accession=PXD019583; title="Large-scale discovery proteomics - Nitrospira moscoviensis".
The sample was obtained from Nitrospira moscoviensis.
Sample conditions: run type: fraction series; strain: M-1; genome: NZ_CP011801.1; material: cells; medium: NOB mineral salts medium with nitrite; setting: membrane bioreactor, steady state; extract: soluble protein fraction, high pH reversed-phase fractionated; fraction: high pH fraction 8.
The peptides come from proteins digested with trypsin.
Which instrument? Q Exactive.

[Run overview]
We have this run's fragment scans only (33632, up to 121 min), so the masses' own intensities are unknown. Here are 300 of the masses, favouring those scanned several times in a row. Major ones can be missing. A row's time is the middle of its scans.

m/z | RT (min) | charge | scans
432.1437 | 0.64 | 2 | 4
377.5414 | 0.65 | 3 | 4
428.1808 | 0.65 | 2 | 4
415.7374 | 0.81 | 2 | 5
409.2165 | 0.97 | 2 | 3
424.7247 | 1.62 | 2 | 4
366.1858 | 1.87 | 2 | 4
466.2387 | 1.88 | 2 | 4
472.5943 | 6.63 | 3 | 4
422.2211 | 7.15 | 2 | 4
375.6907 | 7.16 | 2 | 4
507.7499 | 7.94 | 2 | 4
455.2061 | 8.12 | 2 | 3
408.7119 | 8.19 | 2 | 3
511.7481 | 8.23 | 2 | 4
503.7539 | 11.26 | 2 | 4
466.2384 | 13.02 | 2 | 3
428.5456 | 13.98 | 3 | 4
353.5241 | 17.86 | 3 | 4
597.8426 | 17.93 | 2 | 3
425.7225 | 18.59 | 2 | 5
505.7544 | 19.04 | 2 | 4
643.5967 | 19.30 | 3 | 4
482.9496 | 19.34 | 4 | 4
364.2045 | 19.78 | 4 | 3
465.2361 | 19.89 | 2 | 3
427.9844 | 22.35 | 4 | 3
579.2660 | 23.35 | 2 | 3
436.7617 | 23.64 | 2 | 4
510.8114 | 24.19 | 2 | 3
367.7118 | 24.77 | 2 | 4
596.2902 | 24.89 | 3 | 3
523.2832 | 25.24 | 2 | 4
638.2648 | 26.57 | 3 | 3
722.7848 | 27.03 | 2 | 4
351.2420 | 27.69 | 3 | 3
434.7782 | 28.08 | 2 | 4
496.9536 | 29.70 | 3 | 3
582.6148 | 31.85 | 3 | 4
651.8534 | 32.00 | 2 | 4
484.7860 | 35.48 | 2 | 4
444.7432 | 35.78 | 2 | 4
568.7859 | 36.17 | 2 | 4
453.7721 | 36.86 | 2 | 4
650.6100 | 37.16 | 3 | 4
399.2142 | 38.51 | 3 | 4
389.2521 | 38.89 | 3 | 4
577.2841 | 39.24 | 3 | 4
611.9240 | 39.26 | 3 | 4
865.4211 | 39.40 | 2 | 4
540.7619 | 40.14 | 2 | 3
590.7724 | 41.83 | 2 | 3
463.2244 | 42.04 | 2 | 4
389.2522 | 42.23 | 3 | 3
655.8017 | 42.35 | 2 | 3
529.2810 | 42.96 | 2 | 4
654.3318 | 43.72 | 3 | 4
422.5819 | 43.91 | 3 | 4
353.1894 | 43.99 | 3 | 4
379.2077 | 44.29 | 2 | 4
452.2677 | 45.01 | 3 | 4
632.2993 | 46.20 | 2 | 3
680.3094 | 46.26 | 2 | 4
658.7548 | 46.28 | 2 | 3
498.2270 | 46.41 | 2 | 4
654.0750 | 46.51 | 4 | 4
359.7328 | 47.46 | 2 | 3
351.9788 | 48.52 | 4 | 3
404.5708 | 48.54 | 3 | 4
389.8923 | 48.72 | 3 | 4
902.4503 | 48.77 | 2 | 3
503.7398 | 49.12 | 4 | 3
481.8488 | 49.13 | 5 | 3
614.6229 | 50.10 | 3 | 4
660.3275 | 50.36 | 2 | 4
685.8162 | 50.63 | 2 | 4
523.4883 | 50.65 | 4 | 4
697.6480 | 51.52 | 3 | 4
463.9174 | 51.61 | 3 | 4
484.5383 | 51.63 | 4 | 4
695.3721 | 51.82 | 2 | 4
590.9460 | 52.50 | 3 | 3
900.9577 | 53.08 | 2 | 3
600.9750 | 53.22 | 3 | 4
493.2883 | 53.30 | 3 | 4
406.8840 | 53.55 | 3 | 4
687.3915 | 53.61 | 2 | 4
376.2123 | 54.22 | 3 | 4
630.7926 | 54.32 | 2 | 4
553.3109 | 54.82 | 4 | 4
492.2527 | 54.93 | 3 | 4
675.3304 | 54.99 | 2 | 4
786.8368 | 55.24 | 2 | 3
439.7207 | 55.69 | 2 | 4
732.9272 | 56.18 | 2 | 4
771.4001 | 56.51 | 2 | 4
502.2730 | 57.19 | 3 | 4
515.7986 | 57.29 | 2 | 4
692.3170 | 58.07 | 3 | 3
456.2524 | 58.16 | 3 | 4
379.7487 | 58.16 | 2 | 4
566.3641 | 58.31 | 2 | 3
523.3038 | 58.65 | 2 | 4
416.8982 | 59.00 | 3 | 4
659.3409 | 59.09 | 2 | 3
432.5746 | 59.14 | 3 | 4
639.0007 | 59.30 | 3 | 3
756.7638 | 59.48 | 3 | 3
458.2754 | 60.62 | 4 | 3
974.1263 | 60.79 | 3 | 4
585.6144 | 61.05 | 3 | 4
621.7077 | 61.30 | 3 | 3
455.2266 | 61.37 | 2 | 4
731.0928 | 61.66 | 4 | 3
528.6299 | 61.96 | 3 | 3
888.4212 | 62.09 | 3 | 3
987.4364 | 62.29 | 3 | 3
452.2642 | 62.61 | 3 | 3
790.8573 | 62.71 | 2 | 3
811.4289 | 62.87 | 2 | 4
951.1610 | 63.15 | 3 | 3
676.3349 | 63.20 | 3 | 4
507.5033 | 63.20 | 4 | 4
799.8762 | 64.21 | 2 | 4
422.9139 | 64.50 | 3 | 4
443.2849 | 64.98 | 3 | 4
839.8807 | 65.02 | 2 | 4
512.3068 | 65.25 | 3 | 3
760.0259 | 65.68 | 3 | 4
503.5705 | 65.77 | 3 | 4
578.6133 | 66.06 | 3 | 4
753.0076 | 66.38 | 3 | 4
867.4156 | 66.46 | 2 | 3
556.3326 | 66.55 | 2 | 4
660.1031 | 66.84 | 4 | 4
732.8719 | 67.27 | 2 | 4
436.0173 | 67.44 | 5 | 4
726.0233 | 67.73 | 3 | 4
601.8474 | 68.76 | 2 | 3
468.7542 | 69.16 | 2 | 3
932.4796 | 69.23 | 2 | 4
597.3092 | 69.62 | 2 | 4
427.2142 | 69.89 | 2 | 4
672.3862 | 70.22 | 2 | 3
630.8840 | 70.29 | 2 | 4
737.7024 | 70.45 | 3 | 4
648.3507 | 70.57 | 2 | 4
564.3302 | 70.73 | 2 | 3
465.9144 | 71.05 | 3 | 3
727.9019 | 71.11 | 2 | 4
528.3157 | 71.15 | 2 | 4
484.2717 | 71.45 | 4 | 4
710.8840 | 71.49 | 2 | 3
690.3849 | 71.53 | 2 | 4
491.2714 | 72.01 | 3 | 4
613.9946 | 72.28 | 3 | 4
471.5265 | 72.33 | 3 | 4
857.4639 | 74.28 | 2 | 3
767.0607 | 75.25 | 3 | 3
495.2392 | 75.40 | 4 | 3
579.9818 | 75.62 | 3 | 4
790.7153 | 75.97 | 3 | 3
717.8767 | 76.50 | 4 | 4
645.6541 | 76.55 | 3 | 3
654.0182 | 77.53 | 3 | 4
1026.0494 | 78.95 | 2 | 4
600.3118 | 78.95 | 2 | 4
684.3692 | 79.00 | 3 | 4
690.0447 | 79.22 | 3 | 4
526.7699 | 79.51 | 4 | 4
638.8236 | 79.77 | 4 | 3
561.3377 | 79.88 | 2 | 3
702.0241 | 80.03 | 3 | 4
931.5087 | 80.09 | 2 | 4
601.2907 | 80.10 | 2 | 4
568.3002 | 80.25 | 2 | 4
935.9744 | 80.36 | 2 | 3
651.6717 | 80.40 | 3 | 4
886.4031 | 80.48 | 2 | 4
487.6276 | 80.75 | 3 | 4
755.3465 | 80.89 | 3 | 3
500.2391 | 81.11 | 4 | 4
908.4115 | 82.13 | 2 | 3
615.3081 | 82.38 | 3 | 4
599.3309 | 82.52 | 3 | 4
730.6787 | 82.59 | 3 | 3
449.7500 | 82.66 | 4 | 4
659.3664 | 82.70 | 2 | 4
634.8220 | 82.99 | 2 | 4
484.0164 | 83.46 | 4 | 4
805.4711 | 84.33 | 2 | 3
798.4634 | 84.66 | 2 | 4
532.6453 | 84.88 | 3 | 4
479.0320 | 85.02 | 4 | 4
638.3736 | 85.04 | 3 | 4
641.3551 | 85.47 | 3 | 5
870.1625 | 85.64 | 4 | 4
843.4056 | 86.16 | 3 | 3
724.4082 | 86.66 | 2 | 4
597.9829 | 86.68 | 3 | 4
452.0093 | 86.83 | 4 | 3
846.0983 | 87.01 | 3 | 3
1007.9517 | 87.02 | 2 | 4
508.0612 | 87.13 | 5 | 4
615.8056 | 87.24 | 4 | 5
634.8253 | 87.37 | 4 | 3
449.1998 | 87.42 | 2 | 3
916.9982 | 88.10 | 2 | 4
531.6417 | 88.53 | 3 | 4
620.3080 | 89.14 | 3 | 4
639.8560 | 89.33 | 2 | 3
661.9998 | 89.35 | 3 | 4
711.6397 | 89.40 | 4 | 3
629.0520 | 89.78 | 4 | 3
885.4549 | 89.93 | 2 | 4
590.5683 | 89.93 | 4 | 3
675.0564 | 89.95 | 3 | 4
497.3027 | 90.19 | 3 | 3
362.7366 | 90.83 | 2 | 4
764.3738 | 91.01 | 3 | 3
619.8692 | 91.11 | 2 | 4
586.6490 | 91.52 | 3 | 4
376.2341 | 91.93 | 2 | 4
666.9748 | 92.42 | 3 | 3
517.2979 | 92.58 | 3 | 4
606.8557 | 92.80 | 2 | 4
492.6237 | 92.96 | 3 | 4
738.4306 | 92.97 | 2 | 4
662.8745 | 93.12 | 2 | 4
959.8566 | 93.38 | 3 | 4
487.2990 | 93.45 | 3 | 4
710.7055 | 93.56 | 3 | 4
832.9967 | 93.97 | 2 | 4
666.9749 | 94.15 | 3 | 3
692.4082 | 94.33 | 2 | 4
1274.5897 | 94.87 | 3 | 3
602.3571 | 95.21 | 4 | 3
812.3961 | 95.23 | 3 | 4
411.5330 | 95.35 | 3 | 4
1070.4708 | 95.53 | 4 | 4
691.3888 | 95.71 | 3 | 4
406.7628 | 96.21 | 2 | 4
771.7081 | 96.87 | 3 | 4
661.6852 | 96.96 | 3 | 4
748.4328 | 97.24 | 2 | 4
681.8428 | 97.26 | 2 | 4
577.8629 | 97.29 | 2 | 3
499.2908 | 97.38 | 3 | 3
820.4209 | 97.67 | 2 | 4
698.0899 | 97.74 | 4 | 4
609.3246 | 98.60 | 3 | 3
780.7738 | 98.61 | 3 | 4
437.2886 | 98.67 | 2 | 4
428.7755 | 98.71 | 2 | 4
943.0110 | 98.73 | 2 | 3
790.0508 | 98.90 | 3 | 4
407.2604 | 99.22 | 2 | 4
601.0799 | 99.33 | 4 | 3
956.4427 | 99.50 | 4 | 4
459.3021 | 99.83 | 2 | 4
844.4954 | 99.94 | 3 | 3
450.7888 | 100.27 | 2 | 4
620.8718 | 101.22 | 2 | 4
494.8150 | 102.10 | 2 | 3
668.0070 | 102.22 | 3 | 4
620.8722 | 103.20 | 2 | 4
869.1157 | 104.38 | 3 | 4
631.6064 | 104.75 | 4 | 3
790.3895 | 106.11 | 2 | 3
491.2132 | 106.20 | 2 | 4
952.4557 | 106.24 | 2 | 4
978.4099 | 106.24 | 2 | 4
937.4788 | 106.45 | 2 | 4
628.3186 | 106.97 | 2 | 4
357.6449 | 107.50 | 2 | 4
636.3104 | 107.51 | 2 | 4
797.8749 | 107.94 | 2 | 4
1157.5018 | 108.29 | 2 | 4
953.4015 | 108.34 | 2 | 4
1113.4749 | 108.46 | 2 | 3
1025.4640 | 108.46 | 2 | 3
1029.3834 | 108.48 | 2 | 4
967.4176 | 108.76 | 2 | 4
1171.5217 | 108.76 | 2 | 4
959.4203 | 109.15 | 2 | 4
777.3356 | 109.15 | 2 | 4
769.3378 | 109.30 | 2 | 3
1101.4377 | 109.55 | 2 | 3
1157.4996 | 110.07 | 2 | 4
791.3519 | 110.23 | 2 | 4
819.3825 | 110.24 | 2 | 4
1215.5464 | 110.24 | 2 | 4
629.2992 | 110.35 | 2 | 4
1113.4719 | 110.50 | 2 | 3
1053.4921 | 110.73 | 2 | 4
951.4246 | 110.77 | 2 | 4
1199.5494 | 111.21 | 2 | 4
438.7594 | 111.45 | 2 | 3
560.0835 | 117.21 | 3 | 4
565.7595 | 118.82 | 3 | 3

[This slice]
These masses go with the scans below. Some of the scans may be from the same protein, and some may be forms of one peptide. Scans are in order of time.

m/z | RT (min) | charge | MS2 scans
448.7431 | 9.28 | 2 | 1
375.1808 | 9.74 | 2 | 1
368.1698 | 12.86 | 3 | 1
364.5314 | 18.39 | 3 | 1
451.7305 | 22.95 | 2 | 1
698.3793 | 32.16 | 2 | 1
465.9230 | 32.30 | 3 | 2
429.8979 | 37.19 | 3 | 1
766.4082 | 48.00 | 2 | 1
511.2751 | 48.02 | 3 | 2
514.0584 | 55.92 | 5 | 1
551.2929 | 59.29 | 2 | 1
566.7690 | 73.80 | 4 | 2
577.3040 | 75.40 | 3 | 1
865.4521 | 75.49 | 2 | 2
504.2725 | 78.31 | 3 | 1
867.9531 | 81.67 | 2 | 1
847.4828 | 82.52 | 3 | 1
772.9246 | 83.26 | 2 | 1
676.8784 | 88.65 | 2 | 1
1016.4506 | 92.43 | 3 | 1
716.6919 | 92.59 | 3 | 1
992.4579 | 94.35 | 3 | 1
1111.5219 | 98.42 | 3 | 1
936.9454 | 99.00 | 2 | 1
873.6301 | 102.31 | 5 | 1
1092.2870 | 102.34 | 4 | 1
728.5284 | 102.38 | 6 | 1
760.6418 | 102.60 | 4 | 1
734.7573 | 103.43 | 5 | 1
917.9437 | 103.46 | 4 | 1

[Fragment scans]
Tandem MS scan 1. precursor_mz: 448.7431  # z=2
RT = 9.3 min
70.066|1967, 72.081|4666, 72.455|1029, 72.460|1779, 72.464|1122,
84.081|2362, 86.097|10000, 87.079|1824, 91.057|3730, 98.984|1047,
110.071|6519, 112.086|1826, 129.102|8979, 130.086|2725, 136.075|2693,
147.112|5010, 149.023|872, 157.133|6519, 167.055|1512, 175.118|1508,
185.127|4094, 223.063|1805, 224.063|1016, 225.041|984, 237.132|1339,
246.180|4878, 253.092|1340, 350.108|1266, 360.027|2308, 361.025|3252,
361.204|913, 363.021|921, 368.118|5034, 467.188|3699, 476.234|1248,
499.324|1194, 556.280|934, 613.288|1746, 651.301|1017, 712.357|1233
Annotation:
- 147.112: y1 +K
- 246.180: y2 +V
- 361.204: y3 +D
- 476.234: y4 +D
- 613.288: y5 +H
- 712.357: y6 +V
- 185.127: b2 +AL
- 651.301: b6
- 129.102: y1-H2O
- 130.086: y1-NH3
- 157.133: a2
- 237.132: int VH
- 253.092: int HD
- 368.118: int HDD
- 467.188: int VHDD
- 72.081: imm(V)
- 84.081: imm(K-NH3)
- 86.097: imm(L/I)
- 110.071: imm(H)
Candidates:
  ALVHDDVK, almost certain
Protein: Lipoprotein (NITMOv2_0920, A0A0K2G908)

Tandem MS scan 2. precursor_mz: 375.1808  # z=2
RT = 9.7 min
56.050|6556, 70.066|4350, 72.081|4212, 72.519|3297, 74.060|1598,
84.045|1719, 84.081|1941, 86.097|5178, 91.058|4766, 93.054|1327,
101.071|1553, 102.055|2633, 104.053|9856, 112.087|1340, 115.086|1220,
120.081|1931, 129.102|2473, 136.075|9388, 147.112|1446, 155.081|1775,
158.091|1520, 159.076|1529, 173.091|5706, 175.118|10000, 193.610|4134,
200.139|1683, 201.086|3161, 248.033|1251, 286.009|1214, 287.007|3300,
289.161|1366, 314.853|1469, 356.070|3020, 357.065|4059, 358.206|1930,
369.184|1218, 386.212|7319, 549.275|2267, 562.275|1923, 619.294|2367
Annotation:
- 175.118: y1 +R
- 289.161: y3 +GG
- 386.212: y4 +P
- 193.610: y4 2+
- 549.275: y5 +Y
- 201.086: b2 +AE
- 158.091: y1-NH3
- 369.184: y4-NH3
- 173.091: a2
- 70.066: imm(P)
- 84.045: imm(E-H2O)
- 102.055: imm(E)
- 112.087: imm(R-NH3)
- 136.075: imm(Y)
Candidates:
  AEYPGGR, almost certain
Protein: Probable endolytic peptidoglycan transglycosylase RlpA (rlpA, A0A0K2GDM7)

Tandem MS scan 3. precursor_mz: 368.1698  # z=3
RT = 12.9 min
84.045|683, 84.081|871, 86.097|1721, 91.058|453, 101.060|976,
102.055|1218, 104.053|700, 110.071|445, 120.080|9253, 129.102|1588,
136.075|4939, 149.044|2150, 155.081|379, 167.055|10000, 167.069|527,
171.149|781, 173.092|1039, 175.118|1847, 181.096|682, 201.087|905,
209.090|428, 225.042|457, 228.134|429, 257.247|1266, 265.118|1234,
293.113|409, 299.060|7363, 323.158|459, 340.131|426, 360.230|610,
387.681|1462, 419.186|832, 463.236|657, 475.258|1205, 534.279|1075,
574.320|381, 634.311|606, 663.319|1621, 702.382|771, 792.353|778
Annotation:
- 175.118: y1 +R
- 463.236: y3 +C(+57.02)K
- 534.279: y4 +A
- 663.319: y5 +E
- 792.353: y6 +E
- 323.158: y5-H2O 2+
- 387.681: y6-H2O 2+
- 84.045: imm(E-H2O)
- 84.081: imm(K-NH3)
- 102.055: imm(E)
- 120.080: imm(F)
- 136.075: imm(Y)
Candidates:
  FYEEAC(+57.02)KR, almost certain
Protein: Putative NiFe hydrogenase large subunit (NITMOv2_1640, A0A088NAA0)

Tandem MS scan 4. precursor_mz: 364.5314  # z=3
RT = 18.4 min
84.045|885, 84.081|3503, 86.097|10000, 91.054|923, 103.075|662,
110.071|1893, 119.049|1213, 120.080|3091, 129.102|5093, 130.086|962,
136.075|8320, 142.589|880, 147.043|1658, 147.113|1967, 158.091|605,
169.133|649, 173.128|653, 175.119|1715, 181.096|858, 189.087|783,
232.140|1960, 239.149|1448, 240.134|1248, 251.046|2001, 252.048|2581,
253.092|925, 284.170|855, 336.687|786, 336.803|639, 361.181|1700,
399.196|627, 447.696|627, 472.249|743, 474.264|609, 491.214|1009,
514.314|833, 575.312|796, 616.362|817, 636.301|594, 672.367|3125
Annotation:
- 175.119: y1 +R
- 232.140: y2 +G
- 361.181: y3 +E
- 181.096: y3 2+
- 474.264: y4 +I
- 575.312: y5 +T
- 672.367: y6 +P
- 336.687: y6 2+
- 158.091: y1-NH3
- 84.045: imm(E-H2O)
- 84.081: imm(K-NH3)
- 86.097: imm(L/I)
- 136.075: imm(Y)
Candidates:
  YQKPTIEGR, almost certain
Protein: Putative NiFe hydrogenase large subunit (NITMOv2_1640, A0A088NAA0)

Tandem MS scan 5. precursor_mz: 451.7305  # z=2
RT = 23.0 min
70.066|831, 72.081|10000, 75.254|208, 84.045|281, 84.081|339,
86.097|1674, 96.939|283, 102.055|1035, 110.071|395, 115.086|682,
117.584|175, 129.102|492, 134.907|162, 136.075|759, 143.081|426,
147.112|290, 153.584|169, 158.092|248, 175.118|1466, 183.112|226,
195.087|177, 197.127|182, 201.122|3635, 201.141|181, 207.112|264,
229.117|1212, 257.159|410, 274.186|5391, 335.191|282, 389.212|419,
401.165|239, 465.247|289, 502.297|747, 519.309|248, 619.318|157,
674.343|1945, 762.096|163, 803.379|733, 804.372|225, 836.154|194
Annotation:
- 175.118: y1 +R
- 274.186: y2 +V
- 389.212: y3 +D
- 502.297: y4 +L
- 674.343: y6 +GD
- 803.379: y7 +E
- 229.117: b2 +VE
- 401.165: b4 +GD
- 158.092: y1-NH3
- 257.159: y2-NH3
- 201.122: a2
- 72.081: imm(V)
- 84.045: imm(E-H2O)
- 86.097: imm(L/I)
- 102.055: imm(E)
Candidates:
  VEGDLDVR, almost certain
Protein: Putative NiFe hydrogenase large subunit (NITMOv2_1640, A0A088NAA0)

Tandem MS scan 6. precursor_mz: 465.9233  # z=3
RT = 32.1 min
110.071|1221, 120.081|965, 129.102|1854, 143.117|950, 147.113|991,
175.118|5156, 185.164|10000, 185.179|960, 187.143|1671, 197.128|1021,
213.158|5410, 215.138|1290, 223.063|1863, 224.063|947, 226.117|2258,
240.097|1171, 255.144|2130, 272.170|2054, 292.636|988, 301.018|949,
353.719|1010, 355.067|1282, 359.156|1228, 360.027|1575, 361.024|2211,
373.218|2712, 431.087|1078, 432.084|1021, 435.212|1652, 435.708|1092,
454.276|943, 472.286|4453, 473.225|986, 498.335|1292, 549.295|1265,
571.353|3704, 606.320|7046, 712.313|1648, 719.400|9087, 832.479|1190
Annotation:
- 175.118: y1 +R
- 272.170: y2 +P
- 373.218: y3 +T
- 472.286: y4 +V
- 571.353: y5 +V
- 359.156: b3 +DKD
- 292.636: b5 2+ +PQ
- 255.144: y2-NH3
- 454.276: y4-H2O
- 226.117: b2-H2O
Candidates:
  DKDPQAGLVVTPR, almost certain
Protein: Putative NiFe hydrogenase large subunit (NITMOv2_1640, A0A088NAA0)
Likely also present: VLLGSVSTR (2+, m/z 466.28): b2 213.158, y5 549.295, y6 606.320, y7 719.400, y8 832.479

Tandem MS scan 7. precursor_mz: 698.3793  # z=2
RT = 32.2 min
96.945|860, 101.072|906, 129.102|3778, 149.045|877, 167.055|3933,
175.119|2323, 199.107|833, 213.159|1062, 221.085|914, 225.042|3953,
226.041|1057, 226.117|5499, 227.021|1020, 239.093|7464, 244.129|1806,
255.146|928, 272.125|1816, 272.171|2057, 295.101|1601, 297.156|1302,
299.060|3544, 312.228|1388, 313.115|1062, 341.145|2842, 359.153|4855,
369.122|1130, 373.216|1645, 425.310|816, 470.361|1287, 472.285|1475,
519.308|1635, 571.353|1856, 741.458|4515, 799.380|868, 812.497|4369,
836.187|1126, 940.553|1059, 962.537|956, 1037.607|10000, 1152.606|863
Same neutral mass as scan 6, in a different charge state and at about the same time. Recurring here: scan 6's b3, y1, y2, y3, y4 and y5.
Annotation:
- 175.119: y1 +R
- 272.171: y2 +P
- 373.216: y3 +T
- 472.285: y4 +V
- 571.353: y5 +V
- 741.458: y7 +GL
- 812.497: y8 +A
- 940.553: y9 +Q
- 1037.607: y10 +P
- 519.308: y10 2+
- 244.129: b2 +DK
- 359.153: b3 +D
- 255.146: y2-NH3
- 226.117: b2-H2O
- 341.145: b3-H2O
- 199.107: int TP
- 213.159: int LV
- 297.156: int PQA
- 312.228: int LVV
- 101.072: imm(Q)
Candidates:
  DKDPQAGLVVTPR, almost certain
Protein: Putative NiFe hydrogenase large subunit (NITMOv2_1640, A0A088NAA0)

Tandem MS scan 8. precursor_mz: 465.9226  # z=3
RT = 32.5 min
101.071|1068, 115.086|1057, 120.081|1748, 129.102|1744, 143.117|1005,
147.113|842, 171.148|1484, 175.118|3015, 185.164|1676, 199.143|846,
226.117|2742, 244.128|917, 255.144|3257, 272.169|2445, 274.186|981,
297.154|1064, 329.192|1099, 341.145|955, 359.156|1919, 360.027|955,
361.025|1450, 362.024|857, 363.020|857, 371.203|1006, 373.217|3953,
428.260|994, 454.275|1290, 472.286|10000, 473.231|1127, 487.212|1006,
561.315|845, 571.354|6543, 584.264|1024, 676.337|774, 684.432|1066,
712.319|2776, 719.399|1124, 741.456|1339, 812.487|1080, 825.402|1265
The same neutral mass as scan 7, at another charge and at about the same time. Shared peaks include that scan's b3, y1, y2, y3, y4, y5, y7 and y8.
Annotation:
- 175.118: y1 +R
- 272.169: y2 +P
- 373.217: y3 +T
- 472.286: y4 +V
- 571.354: y5 +V
- 684.432: y6 +L
- 741.456: y7 +G
- 812.487: y8 +A
- 244.128: b2 +DK
- 359.156: b3 +D
- 584.264: b5 +PQ
- 712.319: b7 +AG
- 825.402: b8 +L
- 255.144: y2-NH3
- 454.275: y4-H2O
- 226.117: b2-H2O
- 341.145: b3-H2O
- 171.148: int VV-CO
- 199.143: int VV
- 297.154: int PQA
- 101.071: imm(Q)
Candidates:
  DKDPQAGLVVTPR, almost certain
Protein: Putative NiFe hydrogenase large subunit (NITMOv2_1640, A0A088NAA0)

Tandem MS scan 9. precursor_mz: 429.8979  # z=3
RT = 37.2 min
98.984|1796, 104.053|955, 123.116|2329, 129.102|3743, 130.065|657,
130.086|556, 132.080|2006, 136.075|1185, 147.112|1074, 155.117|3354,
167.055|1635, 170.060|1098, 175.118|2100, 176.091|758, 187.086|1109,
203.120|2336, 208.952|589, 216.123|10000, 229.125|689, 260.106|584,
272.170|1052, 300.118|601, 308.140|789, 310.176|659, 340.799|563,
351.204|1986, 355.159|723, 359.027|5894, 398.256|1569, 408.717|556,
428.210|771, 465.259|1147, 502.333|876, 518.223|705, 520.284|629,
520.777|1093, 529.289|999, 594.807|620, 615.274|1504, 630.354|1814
Annotation:
- 175.118: y1 +R
- 351.204: y6 2+
- 408.717: y7 2+ +D
- 465.259: y8 2+ +I
- 529.289: y9 2+ +Q
- 594.807: y10 2+ +M
- 520.284: y9-H2O 2+
- 520.777: y9-NH3 2+
- 203.120: a2
- 104.053: imm(M)
Candidates:
  VMQIDLAEGRR, almost certain
Protein: Probable endolytic peptidoglycan transglycosylase RlpA (rlpA, A0A0K2GDM7)

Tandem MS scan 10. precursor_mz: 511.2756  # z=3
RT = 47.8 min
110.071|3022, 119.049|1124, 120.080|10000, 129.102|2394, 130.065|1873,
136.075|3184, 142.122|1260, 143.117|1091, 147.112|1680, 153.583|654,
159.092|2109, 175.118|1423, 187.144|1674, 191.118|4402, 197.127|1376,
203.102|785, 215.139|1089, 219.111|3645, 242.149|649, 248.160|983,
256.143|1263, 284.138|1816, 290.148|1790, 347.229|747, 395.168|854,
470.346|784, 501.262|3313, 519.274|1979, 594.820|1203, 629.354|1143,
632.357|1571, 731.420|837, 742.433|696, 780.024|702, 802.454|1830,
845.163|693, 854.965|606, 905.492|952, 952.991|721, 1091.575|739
Annotation:
- 147.112: y1 +K
- 501.262: y4 +PQE
- 629.354: y5 +K
- 742.433: y6 +I
- 905.492: y7 +Y
- 1091.575: y8 +W
- 594.820: y9 2+ +P
- 215.139: b2 +LT
- 129.102: y1-H2O
- 130.065: y2-NH3 2+
- 197.127: b2-H2O
- 187.144: a2
- 136.075: imm(Y)
- 159.092: imm(W)
Candidates:
  LTEPWYIKPQEK, almost certain
Protein: Putative NiFe hydrogenase large subunit (NITMOv2_1640, A0A088NAA0)
Likely also present: FAAVLGDVTK (2+, m/z 510.79): b2 219.111, y2 248.160, b3 290.148, y5 519.274, y6 632.357, y7 731.420, y8 802.454

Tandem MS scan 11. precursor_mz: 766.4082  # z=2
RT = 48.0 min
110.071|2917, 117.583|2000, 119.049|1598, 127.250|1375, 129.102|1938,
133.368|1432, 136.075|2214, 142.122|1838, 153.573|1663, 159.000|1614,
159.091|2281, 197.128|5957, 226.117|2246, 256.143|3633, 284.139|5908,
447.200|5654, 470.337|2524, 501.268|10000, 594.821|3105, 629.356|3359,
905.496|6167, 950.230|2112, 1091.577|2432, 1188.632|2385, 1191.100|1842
Same neutral mass as scan 10, in a different charge state and at about the same time. Shared peaks include scan 10's y4, y5, y7, y8 and y9 2+.
Annotation:
- 501.268: y4
- 629.356: y5 +K
- 905.496: y7 +YI
- 1091.577: y8 +W
- 1188.632: y9 +P
- 594.821: y9 2+
- 129.102: y1-H2O
- 197.128: b2-H2O
- 226.117: int PQ
- 256.143: int PW-CO
- 284.139: int PW
- 447.200: int PWY
- 136.075: imm(Y)
- 159.091: imm(W)
Candidates:
  LTEPWYIKPQEK, highly likely
Protein: Putative NiFe hydrogenase large subunit (NITMOv2_1640, A0A088NAA0)

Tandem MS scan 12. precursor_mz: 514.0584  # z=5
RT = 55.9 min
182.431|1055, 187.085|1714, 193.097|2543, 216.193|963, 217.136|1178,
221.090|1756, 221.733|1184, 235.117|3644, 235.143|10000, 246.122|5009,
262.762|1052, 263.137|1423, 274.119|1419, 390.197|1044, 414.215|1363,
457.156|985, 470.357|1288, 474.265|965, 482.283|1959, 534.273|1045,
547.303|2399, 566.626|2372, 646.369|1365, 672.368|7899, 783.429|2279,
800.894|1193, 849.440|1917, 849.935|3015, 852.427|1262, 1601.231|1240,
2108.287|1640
Annotation:
- 474.265: y4
- 672.368: y6 +PT
- 800.894: y13 2+
- 534.273: y13 3+
- 849.440: y14 2+ +P
- 566.626: y14 3+
- 263.137: b2 +YV
- 783.429: y7-NH3
- 235.143: a2
- 193.097: int GY-CO
- 221.090: int GY
- 235.117: int PH
- 246.122: int SW-CO
- 274.119: int SW
- 849.935: y14 2+ isotope
Candidates:
  YVSWGYLPHEDKYQKPTIEGR, highly likely
Protein: Putative NiFe hydrogenase large subunit (NITMOv2_1640, A0A088NAA0)

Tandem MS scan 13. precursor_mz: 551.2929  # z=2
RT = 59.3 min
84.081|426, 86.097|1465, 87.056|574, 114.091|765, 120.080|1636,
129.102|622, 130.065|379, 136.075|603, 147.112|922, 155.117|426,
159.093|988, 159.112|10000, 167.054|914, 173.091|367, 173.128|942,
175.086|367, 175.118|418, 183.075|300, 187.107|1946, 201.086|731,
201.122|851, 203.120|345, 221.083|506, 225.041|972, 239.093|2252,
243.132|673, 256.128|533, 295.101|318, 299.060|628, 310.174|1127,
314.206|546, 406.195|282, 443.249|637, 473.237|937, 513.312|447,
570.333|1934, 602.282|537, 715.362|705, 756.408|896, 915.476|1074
Annotation:
- 147.112: y1 +K
- 310.174: y2 +Y
- 473.237: y3 +Y
- 602.282: y4 +E
- 715.362: y5 +L
- 915.476: y7 +SL
- 187.107: b2 +SV
- 129.102: y1-H2O
- 256.128: b3-H2O
- 159.112: a2
- 173.128: int SL-CO
- 201.122: int SL
- 243.132: int LE
- 314.206: int SLL
- 406.195: int LEY
- 443.249: int SLLE
- 84.081: imm(K-NH3)
- 86.097: imm(L/I)
- 136.075: imm(Y)
Candidates:
  SVSLLEYYK, almost certain
Protein: Putative NiFe hydrogenase large subunit (NITMOv2_1640, A0A088NAA0)

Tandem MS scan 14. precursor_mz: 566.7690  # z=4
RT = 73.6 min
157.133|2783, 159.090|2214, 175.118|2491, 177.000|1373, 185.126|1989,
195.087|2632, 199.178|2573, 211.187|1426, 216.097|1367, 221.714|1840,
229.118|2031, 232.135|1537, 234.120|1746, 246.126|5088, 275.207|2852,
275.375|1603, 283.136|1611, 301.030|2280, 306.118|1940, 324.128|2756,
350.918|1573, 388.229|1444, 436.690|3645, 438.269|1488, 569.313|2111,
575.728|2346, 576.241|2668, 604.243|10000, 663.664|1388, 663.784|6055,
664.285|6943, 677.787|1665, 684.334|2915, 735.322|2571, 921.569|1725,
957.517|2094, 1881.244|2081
Annotation:
- 275.207: y2 +KK
- 438.269: y3 +Y
- 569.313: y4 +M
- 684.334: y5 +D
- 195.087: b2 +HG
- 324.128: b3 +E
- 735.322: b6 +PWQ
- 436.690: b7 2+ +H
- 575.728: b9 2+ +YD
- 604.243: b10 2+ +G
- 677.787: b11 2+ +F
- 306.118: b3-H2O
- 229.118: int LD
- 159.090: imm(W)
Candidates:
  HGEPWQHYDGFILDMYKK, almost certain
Protein: Putative NiFe hydrogenase large subunit (NITMOv2_1640, A0A088NAA0)

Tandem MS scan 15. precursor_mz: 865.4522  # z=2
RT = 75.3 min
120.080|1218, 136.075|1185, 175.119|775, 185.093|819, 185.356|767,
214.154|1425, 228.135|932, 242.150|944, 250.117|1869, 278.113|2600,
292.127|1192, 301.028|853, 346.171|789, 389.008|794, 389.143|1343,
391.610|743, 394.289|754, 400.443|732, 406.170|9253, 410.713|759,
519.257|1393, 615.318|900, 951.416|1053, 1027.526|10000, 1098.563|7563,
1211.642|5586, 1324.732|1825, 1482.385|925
Annotation:
- 175.119: y1 +R
- 1027.526: y9
- 1098.563: y10 +A
- 1211.642: y11 +I
- 1324.732: y12 +I
- 278.113: b2 +NY
- 406.170: b3 +Q
- 519.257: b4 +I
- 389.143: b3-NH3
- 615.318: b5-NH3
- 250.117: a2
- 214.154: int QI-CO
- 242.150: int QI
- 292.127: int YQ
- 136.075: imm(Y)
Candidates:
  NYQIIAPTTWNVGPR, highly likely
Protein: Putative NiFe hydrogenase large subunit (NITMOv2_1640, A0A088NAA0)

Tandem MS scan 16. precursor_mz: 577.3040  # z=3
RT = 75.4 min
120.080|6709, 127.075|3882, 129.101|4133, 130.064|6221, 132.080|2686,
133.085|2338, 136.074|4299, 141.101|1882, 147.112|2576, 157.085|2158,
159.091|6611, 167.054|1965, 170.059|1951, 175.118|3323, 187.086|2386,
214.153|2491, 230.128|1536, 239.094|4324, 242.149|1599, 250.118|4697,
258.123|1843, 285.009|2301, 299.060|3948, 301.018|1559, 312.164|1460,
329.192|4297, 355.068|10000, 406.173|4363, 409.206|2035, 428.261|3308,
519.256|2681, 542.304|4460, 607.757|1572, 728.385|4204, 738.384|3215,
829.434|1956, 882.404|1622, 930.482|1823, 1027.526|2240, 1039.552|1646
Same neutral mass as scan 15, at another charge and at about the same time. Recurring here: that scan's b3, b4, y1 and y9.
Annotation:
- 175.118: y1 +R
- 329.192: y3 +GP
- 428.261: y4 +V
- 542.304: y5 +N
- 728.385: y6 +W
- 829.434: y7 +T
- 930.482: y8 +T
- 1027.526: y9 +P
- 406.173: b3 +NYQ
- 519.256: b4 +I
- 312.164: y3-NH3
- 250.118: a2
- 136.074: imm(Y)
- 159.091: imm(W)
Candidates:
  NYQIIAPTTWNVGPR, almost certain
Protein: Putative NiFe hydrogenase large subunit (NITMOv2_1640, A0A088NAA0)

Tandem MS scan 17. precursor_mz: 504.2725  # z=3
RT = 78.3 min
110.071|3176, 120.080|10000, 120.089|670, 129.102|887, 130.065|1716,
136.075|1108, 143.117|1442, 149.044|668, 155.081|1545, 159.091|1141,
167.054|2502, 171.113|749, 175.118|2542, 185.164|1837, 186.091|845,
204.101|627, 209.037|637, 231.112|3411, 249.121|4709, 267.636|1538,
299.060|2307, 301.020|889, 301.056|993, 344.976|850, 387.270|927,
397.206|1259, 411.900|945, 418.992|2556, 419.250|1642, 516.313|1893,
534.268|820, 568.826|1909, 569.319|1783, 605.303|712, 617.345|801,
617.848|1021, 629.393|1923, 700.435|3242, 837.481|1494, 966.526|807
Annotation:
- 175.118: y1 +R
- 387.270: y3 +IV
- 516.313: y4 +E
- 629.393: y5 +L
- 700.435: y6 +A
- 837.481: y7 +H
- 419.250: y7 2+
- 966.526: y8 +E
- 568.826: y10 2+ +GL
- 617.345: y11 2+ +P
- 411.900: y11 3+
- 249.121: a2
- 143.117: int GL-CO
- 155.081: int PG
- 171.113: int GL
- 397.206: int PGLE
- 534.268: int PGLEH
- 605.303: int PGLEHA
- 110.071: imm(H)
- 120.080: imm(F)
- 617.848: y11 2+ isotope
Candidates:
  EFPGLEHALEIVR selected as M+1, almost certain
Protein: UDP-N-acetylmuramoylalanine--D-glutamate ligase (murD, A0A0K2G7V7)

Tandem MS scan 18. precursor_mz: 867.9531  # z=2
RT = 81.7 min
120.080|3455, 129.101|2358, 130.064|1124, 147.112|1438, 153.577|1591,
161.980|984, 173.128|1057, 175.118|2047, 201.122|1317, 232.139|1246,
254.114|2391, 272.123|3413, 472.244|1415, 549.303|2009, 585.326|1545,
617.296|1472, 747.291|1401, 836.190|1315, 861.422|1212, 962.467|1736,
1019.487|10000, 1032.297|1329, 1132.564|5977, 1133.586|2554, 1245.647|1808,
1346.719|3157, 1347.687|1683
Annotation:
- 175.118: y1 +R
- 232.139: y2 +G
- 617.296: y5 +EQQ
- 861.422: y7 +ML
- 962.467: y8 +T
- 1019.487: y9 +G
- 1132.564: y10 +I
- 1245.647: y11 +L
- 1346.719: y12 +T
- 272.123: b3-H2O
- 472.244: b5-H2O
- 585.326: b6-H2O
- 173.128: int TV-CO
- 201.122: int TV
Candidates:
  STTVTLIGTMLEQQGR, almost certain
Protein: UDP-N-acetylmuramoylalanine--D-glutamate ligase (murD, A0A0K2G7V7)

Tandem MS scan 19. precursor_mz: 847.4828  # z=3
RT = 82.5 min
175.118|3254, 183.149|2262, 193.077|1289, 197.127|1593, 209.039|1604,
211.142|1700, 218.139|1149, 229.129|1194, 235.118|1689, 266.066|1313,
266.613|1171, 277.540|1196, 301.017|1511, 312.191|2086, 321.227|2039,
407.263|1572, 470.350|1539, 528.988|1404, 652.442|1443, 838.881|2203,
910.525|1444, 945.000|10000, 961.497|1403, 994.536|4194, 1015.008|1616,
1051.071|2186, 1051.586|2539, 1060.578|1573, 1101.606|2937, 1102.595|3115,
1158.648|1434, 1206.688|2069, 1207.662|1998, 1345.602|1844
Annotation:
- 175.118: y1 +R
- 945.000: y17 2+
- 994.536: y18 2+ +V
- 1051.071: y19 2+ +I
- 1101.606: y20 2+ +T
- 1206.688: y22 2+ +PI
- 652.442: b6
- 321.227: b3-H2O
- 312.191: int PIT
Candidates:
  KPITIVPILTSFSAPSLRDETVR, highly likely
Protein: AmmeMemoRadiSam system protein B (NITMOv2_3296, A0A0K2GFQ7)

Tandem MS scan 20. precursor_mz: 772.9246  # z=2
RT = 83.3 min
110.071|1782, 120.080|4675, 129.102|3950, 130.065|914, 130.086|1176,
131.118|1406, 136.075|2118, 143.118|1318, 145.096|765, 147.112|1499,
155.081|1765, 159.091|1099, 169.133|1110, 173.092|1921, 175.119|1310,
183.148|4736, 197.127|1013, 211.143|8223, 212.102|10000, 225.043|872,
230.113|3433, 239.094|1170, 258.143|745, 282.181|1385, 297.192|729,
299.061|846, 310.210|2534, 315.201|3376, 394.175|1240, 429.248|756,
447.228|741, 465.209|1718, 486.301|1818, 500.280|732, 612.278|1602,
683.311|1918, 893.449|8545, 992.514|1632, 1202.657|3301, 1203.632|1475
Annotation:
- 147.112: y1 +K
- 394.175: y3 +C(+57.02)S
- 465.209: y4 +A
- 612.278: y5 +F
- 683.311: y6 +A
- 893.449: y8 +PL
- 447.228: y8 2+
- 992.514: y9 +V
- 1202.657: y11 +PI
- 173.092: b2 +AT
- 230.113: b3 +G
- 129.102: y1-H2O
- 130.086: y1-NH3
- 155.081: b2-H2O
- 212.102: b3-H2O
- 145.096: a2
- 169.133: int VP-CO
- 183.148: int LP-CO
- 197.127: int VP
- 211.143: int LP
- 282.181: int PLA
- 310.210: int PIV
- 429.248: int PLAF
- 120.080: imm(F)
Candidates:
  ATGLPIVPLAFAC(+57.02)SK, almost certain
Protein: DUF374 domain-containing protein (NITMOv2_3531, A0A0K2GG50)

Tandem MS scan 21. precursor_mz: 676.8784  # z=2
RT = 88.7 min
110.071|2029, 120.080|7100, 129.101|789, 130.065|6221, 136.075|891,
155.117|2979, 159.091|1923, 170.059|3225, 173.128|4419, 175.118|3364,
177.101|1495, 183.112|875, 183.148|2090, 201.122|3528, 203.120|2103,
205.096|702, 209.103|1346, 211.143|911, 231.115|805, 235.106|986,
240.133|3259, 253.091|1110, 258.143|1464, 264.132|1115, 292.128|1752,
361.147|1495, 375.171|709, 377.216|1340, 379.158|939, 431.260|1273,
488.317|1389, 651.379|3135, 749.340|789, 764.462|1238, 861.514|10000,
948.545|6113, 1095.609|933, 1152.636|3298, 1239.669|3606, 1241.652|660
Annotation:
- 175.118: y1 +R
- 488.317: y4 +SLL
- 651.379: y5 +Y
- 764.462: y6 +I
- 861.514: y7 +P
- 431.260: y7 2+
- 948.545: y8 +S
- 1095.609: y9 +F
- 1152.636: y10 +G
- 1239.669: y11 +S
- 201.122: b2 +IS
- 258.143: b3 +G
- 183.112: b2-H2O
- 240.133: b3-H2O
- 173.128: a2
- 177.101: int GF-CO
- 183.148: int PI-CO
- 205.096: int GF
- 211.143: int PI
- 235.106: int FS
- 292.128: int SGF
- 379.158: int SGFS
- 120.080: imm(F)
- 136.075: imm(Y)
Candidates:
  ISGFSPIYSLLR, almost certain
Protein: AmmeMemoRadiSam system protein B (NITMOv2_3296, A0A0K2GFQ7)

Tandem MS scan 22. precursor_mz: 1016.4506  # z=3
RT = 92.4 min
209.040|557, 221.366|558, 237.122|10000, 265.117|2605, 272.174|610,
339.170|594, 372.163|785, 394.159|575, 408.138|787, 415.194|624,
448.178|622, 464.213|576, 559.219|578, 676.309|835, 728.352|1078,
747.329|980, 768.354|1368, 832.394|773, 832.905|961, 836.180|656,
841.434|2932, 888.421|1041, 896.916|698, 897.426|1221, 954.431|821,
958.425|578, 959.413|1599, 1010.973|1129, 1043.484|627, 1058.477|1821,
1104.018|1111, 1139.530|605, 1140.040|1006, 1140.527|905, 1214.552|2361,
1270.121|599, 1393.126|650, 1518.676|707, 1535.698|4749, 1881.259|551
Annotation:
- 728.352: y5
- 841.434: y6 +L
- 1043.484: y8 +SD
- 1214.552: y10 +GN
- 676.309: y11 2+ +H
- 1535.698: y13 +PS
- 768.354: y13 2+
- 832.394: y14 2+ +K
- 896.916: y15 2+ +E
- 954.431: y16 2+ +D
- 1010.973: y17 2+ +L
- 1104.018: y18 2+ +W
- 1139.530: y19 2+ +A
- 265.117: b2 +TY
- 394.159: b3 +E
- 1518.676: y13-NH3
- 237.122: a2
- 372.163: int NAW
- 408.138: int YED
- 415.194: int WLD
- 448.178: int DFNA
- 1140.040: y19 2+ isotope
Candidates:
  TYEDFNAWLDEKPSHGNSDLGFYWR, almost certain
Protein: Putative NiFe hydrogenase large subunit (NITMOv2_1640, A0A088NAA0)

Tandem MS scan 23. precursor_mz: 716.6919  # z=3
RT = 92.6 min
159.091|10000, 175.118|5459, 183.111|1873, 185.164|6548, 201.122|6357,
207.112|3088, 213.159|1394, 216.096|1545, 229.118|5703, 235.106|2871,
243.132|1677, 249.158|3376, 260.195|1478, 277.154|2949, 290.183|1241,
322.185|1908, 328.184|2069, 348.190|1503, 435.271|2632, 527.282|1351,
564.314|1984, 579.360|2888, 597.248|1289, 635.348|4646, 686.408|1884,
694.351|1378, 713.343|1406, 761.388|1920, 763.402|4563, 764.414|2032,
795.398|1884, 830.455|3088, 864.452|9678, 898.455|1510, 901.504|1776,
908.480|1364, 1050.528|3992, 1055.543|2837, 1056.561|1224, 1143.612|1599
Annotation:
- 175.118: y1 +R
- 322.185: y2 +F
- 435.271: y3 +L
- 564.314: y4 +E
- 635.348: y5 +A
- 763.402: y6 +Q
- 864.452: y7 +T
- 1050.528: y8 +W
- 229.118: b2 +VE
- 328.184: b3 +V
- 713.343: b7
- 597.248: b6-NH3
- 201.122: a2
- 216.096: int TN
- 243.132: int EL
- 159.091: imm(W)
Candidates:
  VEVDNGVVTNAWTQAELFR, almost certain
Protein: Putative NiFe hydrogenase large subunit (NITMOv2_1640, A0A088NAA0)
Likely also present: LYVFLTQYLDR (2+, m/z 715.89): b2 277.154, y5 694.351, y6 795.398, y7 908.480, y8 1055.543

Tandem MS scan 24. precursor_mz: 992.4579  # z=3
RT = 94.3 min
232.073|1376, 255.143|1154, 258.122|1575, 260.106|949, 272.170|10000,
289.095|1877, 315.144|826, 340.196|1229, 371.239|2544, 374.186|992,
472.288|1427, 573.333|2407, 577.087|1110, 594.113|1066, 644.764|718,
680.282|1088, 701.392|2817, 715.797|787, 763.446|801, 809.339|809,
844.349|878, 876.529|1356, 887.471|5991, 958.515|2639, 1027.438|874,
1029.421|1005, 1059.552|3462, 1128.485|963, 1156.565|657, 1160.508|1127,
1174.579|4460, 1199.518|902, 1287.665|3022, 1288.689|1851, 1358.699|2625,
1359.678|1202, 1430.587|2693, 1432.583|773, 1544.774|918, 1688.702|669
Annotation:
- 272.170: y2 +PR
- 371.239: y3 +V
- 472.288: y4 +T
- 573.333: y5 +T
- 701.392: y6 +Q
- 887.471: y7 +W
- 958.515: y8 +A
- 1059.552: y9 +T
- 1174.579: y10 +D
- 1287.665: y11 +L
- 1358.699: y12 +A
- 1544.774: y13 +W
- 232.073: b2 +AC(+57.02)
- 289.095: b3 +G
- 1027.438: b10
- 1128.485: b11 +T
- 644.764: b12 2+ +C(+57.02)
- 680.282: b13 2+ +A
- 1430.587: b14 +A
- 715.797: b14 2+
- 844.349: b16 2+ +WA
- 255.143: y2-NH3
- 1156.565: y10-H2O
- 258.122: int AW
- 315.144: int WQ
Candidates:
  AC(+57.02)GIC(+57.02)GASHLTC(+57.02)AAWALDTAWQTTVPR selected as M+1, almost certain
Protein: Putative NiFe hydrogenase large subunit (NITMOv2_1640, A0A088NAA0)

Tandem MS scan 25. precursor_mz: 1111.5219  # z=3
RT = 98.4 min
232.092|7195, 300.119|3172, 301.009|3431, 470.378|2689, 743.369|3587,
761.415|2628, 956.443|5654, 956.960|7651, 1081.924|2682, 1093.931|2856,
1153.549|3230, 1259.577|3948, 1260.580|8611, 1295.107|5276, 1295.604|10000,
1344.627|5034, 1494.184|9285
Annotation:
- 956.443: y17 2+
- 1259.577: y23 2+
- 1295.107: y24 2+ +A
- 1344.627: y25 2+ +V
- 1494.184: y28 2+ +PSD
- 232.092: b3 +SGS
- 743.369: b8
- 300.119: int PSD
- 1295.604: y24 2+ isotope
Candidates:
  SGSLPSDVAGGTYLDGDRVMTTVTGTVMEVC(+57.02)R selected as M+1, about even
Protein: UDP-N-acetylmuramoylalanine--D-glutamate ligase (murD, A0A0K2G7V7), if the peptide is right

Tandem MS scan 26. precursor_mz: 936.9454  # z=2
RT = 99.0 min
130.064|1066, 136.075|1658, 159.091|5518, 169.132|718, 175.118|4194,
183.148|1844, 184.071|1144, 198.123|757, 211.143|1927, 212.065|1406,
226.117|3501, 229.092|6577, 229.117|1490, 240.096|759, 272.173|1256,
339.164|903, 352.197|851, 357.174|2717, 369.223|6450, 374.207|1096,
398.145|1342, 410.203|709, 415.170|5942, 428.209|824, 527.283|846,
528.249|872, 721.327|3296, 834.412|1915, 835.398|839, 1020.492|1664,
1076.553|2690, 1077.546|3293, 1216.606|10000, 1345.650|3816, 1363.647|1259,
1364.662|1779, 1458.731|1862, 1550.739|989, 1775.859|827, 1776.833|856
Annotation:
- 175.118: y1 +R
- 721.327: y6
- 834.412: y7 +L
- 1020.492: y8 +W
- 1216.606: y10 +PV
- 1345.650: y11 +E
- 1458.731: y12 +L
- 229.092: b2 +NN
- 415.170: b3 +W
- 528.249: b4 +L
- 212.065: b2-NH3
- 398.145: b3-NH3
- 835.398: b7-H2O
- 159.091: imm(W)
Candidates:
  NNWLEPVWLGC(+57.02)SLER, highly likely
Protein: Putative NiFe hydrogenase large subunit (NITMOv2_1640, A0A088NAA0)

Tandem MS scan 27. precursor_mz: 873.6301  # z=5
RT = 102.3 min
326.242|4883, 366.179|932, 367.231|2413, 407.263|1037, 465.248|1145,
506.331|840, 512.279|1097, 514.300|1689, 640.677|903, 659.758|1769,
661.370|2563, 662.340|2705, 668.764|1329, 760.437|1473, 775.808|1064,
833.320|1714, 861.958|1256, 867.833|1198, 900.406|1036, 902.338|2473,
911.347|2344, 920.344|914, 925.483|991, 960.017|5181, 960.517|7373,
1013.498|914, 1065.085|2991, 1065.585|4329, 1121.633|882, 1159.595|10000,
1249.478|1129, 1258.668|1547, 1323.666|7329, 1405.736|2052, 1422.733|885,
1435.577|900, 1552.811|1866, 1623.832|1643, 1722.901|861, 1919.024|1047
Annotation:
- 512.279: y4
- 925.483: y7 +WNL
- 1159.595: y9 +PH
- 1258.668: y10 +V
- 1405.736: y11 +F
- 1552.811: y12 +F
- 1623.832: y13 +A
- 1722.901: y14 +V
- 861.958: y14 2+
- 1919.024: y16 +PV
- 960.017: y16 2+
- 1065.085: y18 2+ +PI
- 1121.633: y19 2+ +L
- 1249.478: b12
- 668.764: b13 2+ +S
- 1435.577: b14 +V
- 775.808: b15 2+ +D
- 833.320: b16 2+ +D
- 920.344: b18 2+ +SS
- 659.758: b13-H2O 2+
- 867.833: b17-H2O 2+
- 911.347: b18-H2O 2+
- 366.179: int AFF
- 367.231: int PVVA
- 407.263: int PIPV
- 465.248: int VAFF
- 506.331: int PIPVV
- 514.300: int PVVAF
- 661.370: int PVVAFF
- 960.517: y16 2+ isotope
- 1065.585: y18 2+ isotope
Candidates:
  YAQTGAHC(+57.02)SGSESVDDSSLAVLPIPVVAFFVPHWNLHDIK, highly likely
Protein: Lipoprotein (NITMOv2_0920, A0A0K2G908)

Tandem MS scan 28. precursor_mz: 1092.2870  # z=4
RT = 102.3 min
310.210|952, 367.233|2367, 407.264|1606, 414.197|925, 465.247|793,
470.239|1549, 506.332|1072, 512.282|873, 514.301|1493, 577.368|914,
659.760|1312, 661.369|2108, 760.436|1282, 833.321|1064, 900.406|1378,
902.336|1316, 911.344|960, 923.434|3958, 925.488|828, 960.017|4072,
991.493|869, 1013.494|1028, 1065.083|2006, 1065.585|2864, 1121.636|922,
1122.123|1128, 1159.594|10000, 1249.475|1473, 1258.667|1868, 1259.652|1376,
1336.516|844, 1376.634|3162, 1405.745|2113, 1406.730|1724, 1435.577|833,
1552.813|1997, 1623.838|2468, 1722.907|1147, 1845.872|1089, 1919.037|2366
Annotation:
- 512.282: y4
- 925.488: y7 +WNL
- 1159.594: y9 +PH
- 1258.667: y10 +V
- 1405.745: y11 +F
- 1552.813: y12 +F
- 1623.838: y13 +A
- 1722.907: y14 +V
- 1919.037: y16 +PV
- 960.017: y16 2+
- 1065.083: y18 2+ +PI
- 1121.636: y19 2+ +L
- 1249.475: b12
- 1336.516: b13 +S
- 1435.577: b14 +V
- 833.321: b16 2+ +DD
- 659.760: b13-H2O 2+
- 911.344: b18-H2O 2+
- 310.210: int VLP
- 367.233: int PVVA
- 407.264: int PIPV
- 465.247: int VAFF
- 506.332: int PIPVV
- 514.301: int PVVAF
- 577.368: int PIPVVA
- 661.369: int PVVAFF
- 1065.585: y18 2+ isotope
Candidates:
  YAQTGAHC(+57.02)SGSESVDDSSLAVLPIPVVAFFVPHWNLHDIK selected as M+2, highly likely
Protein: Lipoprotein (NITMOv2_0920, A0A0K2G908)

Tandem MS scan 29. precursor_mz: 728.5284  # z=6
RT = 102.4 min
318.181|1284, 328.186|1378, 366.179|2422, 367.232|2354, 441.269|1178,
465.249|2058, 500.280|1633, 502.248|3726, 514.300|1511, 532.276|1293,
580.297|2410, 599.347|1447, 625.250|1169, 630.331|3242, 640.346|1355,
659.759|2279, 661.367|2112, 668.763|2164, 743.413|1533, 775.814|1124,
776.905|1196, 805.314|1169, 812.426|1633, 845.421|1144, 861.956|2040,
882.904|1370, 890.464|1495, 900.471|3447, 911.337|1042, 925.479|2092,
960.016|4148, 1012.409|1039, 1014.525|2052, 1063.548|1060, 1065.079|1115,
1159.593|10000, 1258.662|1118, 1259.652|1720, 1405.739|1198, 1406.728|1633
Annotation:
- 925.479: y7
- 1159.593: y9 +PH
- 580.297: y9 2+
- 1258.662: y10 +V
- 1405.739: y11 +F
- 776.905: y12 2+ +F
- 812.426: y13 2+ +A
- 861.956: y14 2+ +V
- 960.016: y16 2+ +PV
- 640.346: y16 3+
- 1065.079: y18 2+ +PI
- 625.250: b12 2+
- 668.763: b13 2+ +S
- 775.814: b15 2+ +VD
- 1012.409: b20 2+
- 659.759: b13-H2O 2+
- 911.337: b18-H2O 2+
- 318.181: int VAF
- 366.179: int AFF
- 367.232: int PVVA
- 465.249: int VAFF
- 514.300: int PVVAF
- 661.367: int PVVAFF
Candidates:
  YAQTGAHC(+57.02)SGSESVDDSSLAVLPIPVVAFFVPHWNLHDIK selected as M+2, highly likely
Protein: Lipoprotein (NITMOv2_0920, A0A0K2G908)

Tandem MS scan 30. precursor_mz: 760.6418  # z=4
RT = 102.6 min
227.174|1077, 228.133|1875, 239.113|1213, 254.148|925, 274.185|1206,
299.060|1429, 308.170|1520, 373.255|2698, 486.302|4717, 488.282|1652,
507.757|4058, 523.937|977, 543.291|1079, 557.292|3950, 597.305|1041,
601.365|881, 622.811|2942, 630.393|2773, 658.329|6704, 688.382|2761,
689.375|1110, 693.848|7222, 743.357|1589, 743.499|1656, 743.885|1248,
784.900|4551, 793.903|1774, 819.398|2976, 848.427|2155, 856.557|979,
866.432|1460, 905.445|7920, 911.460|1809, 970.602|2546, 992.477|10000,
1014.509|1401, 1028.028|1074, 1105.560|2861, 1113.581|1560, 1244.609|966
Annotation:
- 274.185: y2 +VR
- 373.255: y3 +V
- 488.282: y4 +D
- 601.365: y5 +L
- 848.427: y7 +C(+57.02)S
- 905.445: y8 +G
- 992.477: y9 +S
- 1105.560: y10 +L
- 227.174: b2 +II
- 1014.509: b9
- 507.757: b9 2+
- 1113.581: b10 +V
- 557.292: b10 2+
- 1244.609: b11 +M
- 622.811: b11 2+
- 658.329: b12 2+ +A
- 693.848: b13 2+ +A
- 793.903: b15 2+ +VT
- 784.900: b15-H2O 2+
- 866.432: b16-H2O 2+
- 308.170: int IGH
Candidates:
  IIGHHNVENVMAAVTYALLSGC(+57.02)SLDVVR selected as M+1, almost certain
Protein: UDP-N-acetylmuramoylalanine--D-glutamate ligase (murD, A0A0K2G7V7)

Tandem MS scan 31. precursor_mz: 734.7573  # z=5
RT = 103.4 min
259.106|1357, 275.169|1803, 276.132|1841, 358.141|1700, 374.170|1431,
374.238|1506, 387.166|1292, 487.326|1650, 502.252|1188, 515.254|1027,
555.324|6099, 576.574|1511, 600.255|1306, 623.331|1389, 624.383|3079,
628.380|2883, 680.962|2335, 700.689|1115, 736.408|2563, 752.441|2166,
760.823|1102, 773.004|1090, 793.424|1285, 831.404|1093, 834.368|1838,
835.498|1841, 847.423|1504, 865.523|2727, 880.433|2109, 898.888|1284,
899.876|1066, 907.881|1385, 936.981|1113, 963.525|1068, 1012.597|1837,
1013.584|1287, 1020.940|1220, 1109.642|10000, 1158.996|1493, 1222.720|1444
Annotation:
- 275.169: y3 +GAK
- 374.238: y4 +V
- 487.326: y5 +L
- 624.383: y6 +H
- 752.441: y7 +Q
- 865.523: y8 +L
- 1012.597: y9 +F
- 1109.642: y10 +P
- 555.324: y10 2+
- 1222.720: y11 +L
- 358.141: b3 +MPE
- 276.132: int FQ
- 374.170: int PEF
- 623.331: int PFLQH
- 736.408: int PFLQHL
Candidates:
  MPEFFSEDLC(+57.02)HQAEHAIEFQLPFLQHLVGAK selected as M+1, highly likely
Protein: AmmeMemoRadiSam system protein B (NITMOv2_3296, A0A0K2GFQ7)

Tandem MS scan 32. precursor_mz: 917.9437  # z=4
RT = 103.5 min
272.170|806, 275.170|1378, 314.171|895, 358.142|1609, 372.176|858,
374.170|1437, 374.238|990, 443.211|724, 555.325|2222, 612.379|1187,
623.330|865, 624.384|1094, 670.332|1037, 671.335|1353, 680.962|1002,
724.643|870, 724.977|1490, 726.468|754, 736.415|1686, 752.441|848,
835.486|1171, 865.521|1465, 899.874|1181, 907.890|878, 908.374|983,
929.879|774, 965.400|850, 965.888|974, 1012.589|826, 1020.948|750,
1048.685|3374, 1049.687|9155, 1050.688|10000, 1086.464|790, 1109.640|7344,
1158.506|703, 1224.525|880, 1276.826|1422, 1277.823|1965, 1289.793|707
Annotation:
- 275.170: y3 +GAK
- 374.238: y4 +V
- 624.384: y6 +HL
- 752.441: y7 +Q
- 865.521: y8 +L
- 1012.589: y9 +F
- 1109.640: y10 +P
- 555.325: y10 2+
- 358.142: b3 +MPE
- 929.879: b15 2+
- 965.400: b16 2+ +A
- 1086.464: b18 2+ +IE
- 724.643: b18 3+
- 314.171: int AIE
- 374.170: int PEF
- 623.330: int PFLQH
- 736.415: int PFLQHL
- 724.977: b18 3+ isotope
Candidates:
  MPEFFSEDLC(+57.02)HQAEHAIEFQLPFLQHLVGAK, highly likely
Protein: AmmeMemoRadiSam system protein B (NITMOv2_3296, A0A0K2GFQ7)

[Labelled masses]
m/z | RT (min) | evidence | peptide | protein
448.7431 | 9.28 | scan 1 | ALVHDDVK | Lipoprotein (A0A0K2G908)
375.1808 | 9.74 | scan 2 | AEYPGGR | rlpA
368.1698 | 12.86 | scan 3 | FYEEAC(+57.02)KR | Putative NiFe hydrogenase large subunit (A0A088NAA0)
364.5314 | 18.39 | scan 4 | YQKPTIEGR | Putative NiFe hydrogenase large subunit (A0A088NAA0)
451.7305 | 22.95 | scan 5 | VEGDLDVR | Putative NiFe hydrogenase large subunit (A0A088NAA0)
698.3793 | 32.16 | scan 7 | DKDPQAGLVVTPR | Putative NiFe hydrogenase large subunit (A0A088NAA0)
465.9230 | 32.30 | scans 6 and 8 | DKDPQAGLVVTPR | Putative NiFe hydrogenase large subunit (A0A088NAA0)
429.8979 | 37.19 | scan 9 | VMQIDLAEGRR | rlpA
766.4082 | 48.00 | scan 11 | LTEPWYIKPQEK | Putative NiFe hydrogenase large subunit (A0A088NAA0)
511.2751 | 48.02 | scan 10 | LTEPWYIKPQEK | Putative NiFe hydrogenase large subunit (A0A088NAA0)
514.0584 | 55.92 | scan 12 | YVSWGYLPHEDKYQKPTIEGR | Putative NiFe hydrogenase large subunit (A0A088NAA0)
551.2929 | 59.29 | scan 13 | SVSLLEYYK | Putative NiFe hydrogenase large subunit (A0A088NAA0)
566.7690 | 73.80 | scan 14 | HGEPWQHYDGFILDMYKK | Putative NiFe hydrogenase large subunit (A0A088NAA0)
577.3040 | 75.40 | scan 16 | NYQIIAPTTWNVGPR | Putative NiFe hydrogenase large subunit (A0A088NAA0)
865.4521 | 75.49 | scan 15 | NYQIIAPTTWNVGPR | Putative NiFe hydrogenase large subunit (A0A088NAA0)
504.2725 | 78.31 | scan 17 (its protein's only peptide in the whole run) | EFPGLEHALEIVR selected as M+1 | murD (rests on one peptide)
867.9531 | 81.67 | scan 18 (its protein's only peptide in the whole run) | STTVTLIGTMLEQQGR | murD (rests on one peptide)
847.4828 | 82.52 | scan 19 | KPITIVPILTSFSAPSLRDETVR | AmmeMemoRadiSam system protein B (A0A0K2GFQ7)
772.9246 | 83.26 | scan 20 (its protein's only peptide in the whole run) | ATGLPIVPLAFAC(+57.02)SK | DUF374 domain-containing protein (A0A0K2GG50) (rests on one peptide)
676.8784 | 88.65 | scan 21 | ISGFSPIYSLLR | AmmeMemoRadiSam system protein B (A0A0K2GFQ7)
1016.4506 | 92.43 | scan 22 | TYEDFNAWLDEKPSHGNSDLGFYWR | Putative NiFe hydrogenase large subunit (A0A088NAA0)
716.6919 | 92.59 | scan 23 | VEVDNGVVTNAWTQAELFR | Putative NiFe hydrogenase large subunit (A0A088NAA0)
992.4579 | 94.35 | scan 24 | AC(+57.02)GIC(+57.02)GASHLTC(+57.02)AAWALDTAWQTTVPR selected as M+1 | Putative NiFe hydrogenase large subunit (A0A088NAA0)
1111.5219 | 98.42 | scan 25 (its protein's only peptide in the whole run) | SGSLPSDVAGGTYLDGDRVMTTVTGTVMEVC(+57.02)R selected as M+1 (uncertain) | murD, if the peptide is right (rests on one peptide)
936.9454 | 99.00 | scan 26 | NNWLEPVWLGC(+57.02)SLER | Putative NiFe hydrogenase large subunit (A0A088NAA0)
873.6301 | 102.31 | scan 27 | YAQTGAHC(+57.02)SGSESVDDSSLAVLPIPVVAFFVPHWNLHDIK | Lipoprotein (A0A0K2G908)
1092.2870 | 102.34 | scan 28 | YAQTGAHC(+57.02)SGSESVDDSSLAVLPIPVVAFFVPHWNLHDIK selected as M+2 | Lipoprotein (A0A0K2G908)
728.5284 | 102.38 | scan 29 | YAQTGAHC(+57.02)SGSESVDDSSLAVLPIPVVAFFVPHWNLHDIK selected as M+2 | Lipoprotein (A0A0K2G908)
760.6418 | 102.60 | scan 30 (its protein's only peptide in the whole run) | IIGHHNVENVMAAVTYALLSGC(+57.02)SLDVVR selected as M+1 | murD (rests on one peptide)
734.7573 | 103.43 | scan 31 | MPEFFSEDLC(+57.02)HQAEHAIEFQLPFLQHLVGAK selected as M+1 | AmmeMemoRadiSam system protein B (A0A0K2GFQ7)
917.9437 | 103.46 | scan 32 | MPEFFSEDLC(+57.02)HQAEHAIEFQLPFLQHLVGAK | AmmeMemoRadiSam system protein B (A0A0K2GFQ7)

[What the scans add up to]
- Scans 1, 27, 28 and 29: 2 peptides of Lipoprotein (NITMOv2_0920, A0A0K2G908). These scans cover residues 27-74 of its 129 residues.
- Scans 2 and 9: 2 peptides of Probable endolytic peptidoglycan transglycosylase RlpA (rlpA, A0A0K2GDM7). These scans cover residues 170-187 of its 224 residues.
- Scans 3, 4, 5, 6, 7, 8, 10, 11, 12, 13, 14, 15, 16, 22, 23, 24 and 26: 13 peptides of Putative NiFe hydrogenase large subunit (NITMOv2_1640, A0A088NAA0). These scans cover residues 14-40, 48-87, 127-134, 187-210, 216-240, 257-277, 369-386, 419-430 and 458-472 of its 531 residues.
- Scans 17, 18 and 30: 3 peptides of UDP-N-acetylmuramoylalanine--D-glutamate ligase (murD, A0A0K2G7V7). These scans cover residues 126-141, 294-321 and 326-338 of its 468 residues. Scan 25 may belong here too.
- Scans 19, 21, 31 and 32: 3 peptides of AmmeMemoRadiSam system protein B (NITMOv2_3296, A0A0K2GFQ7). These scans cover residues 235-288 and 370-381 of its 414 residues.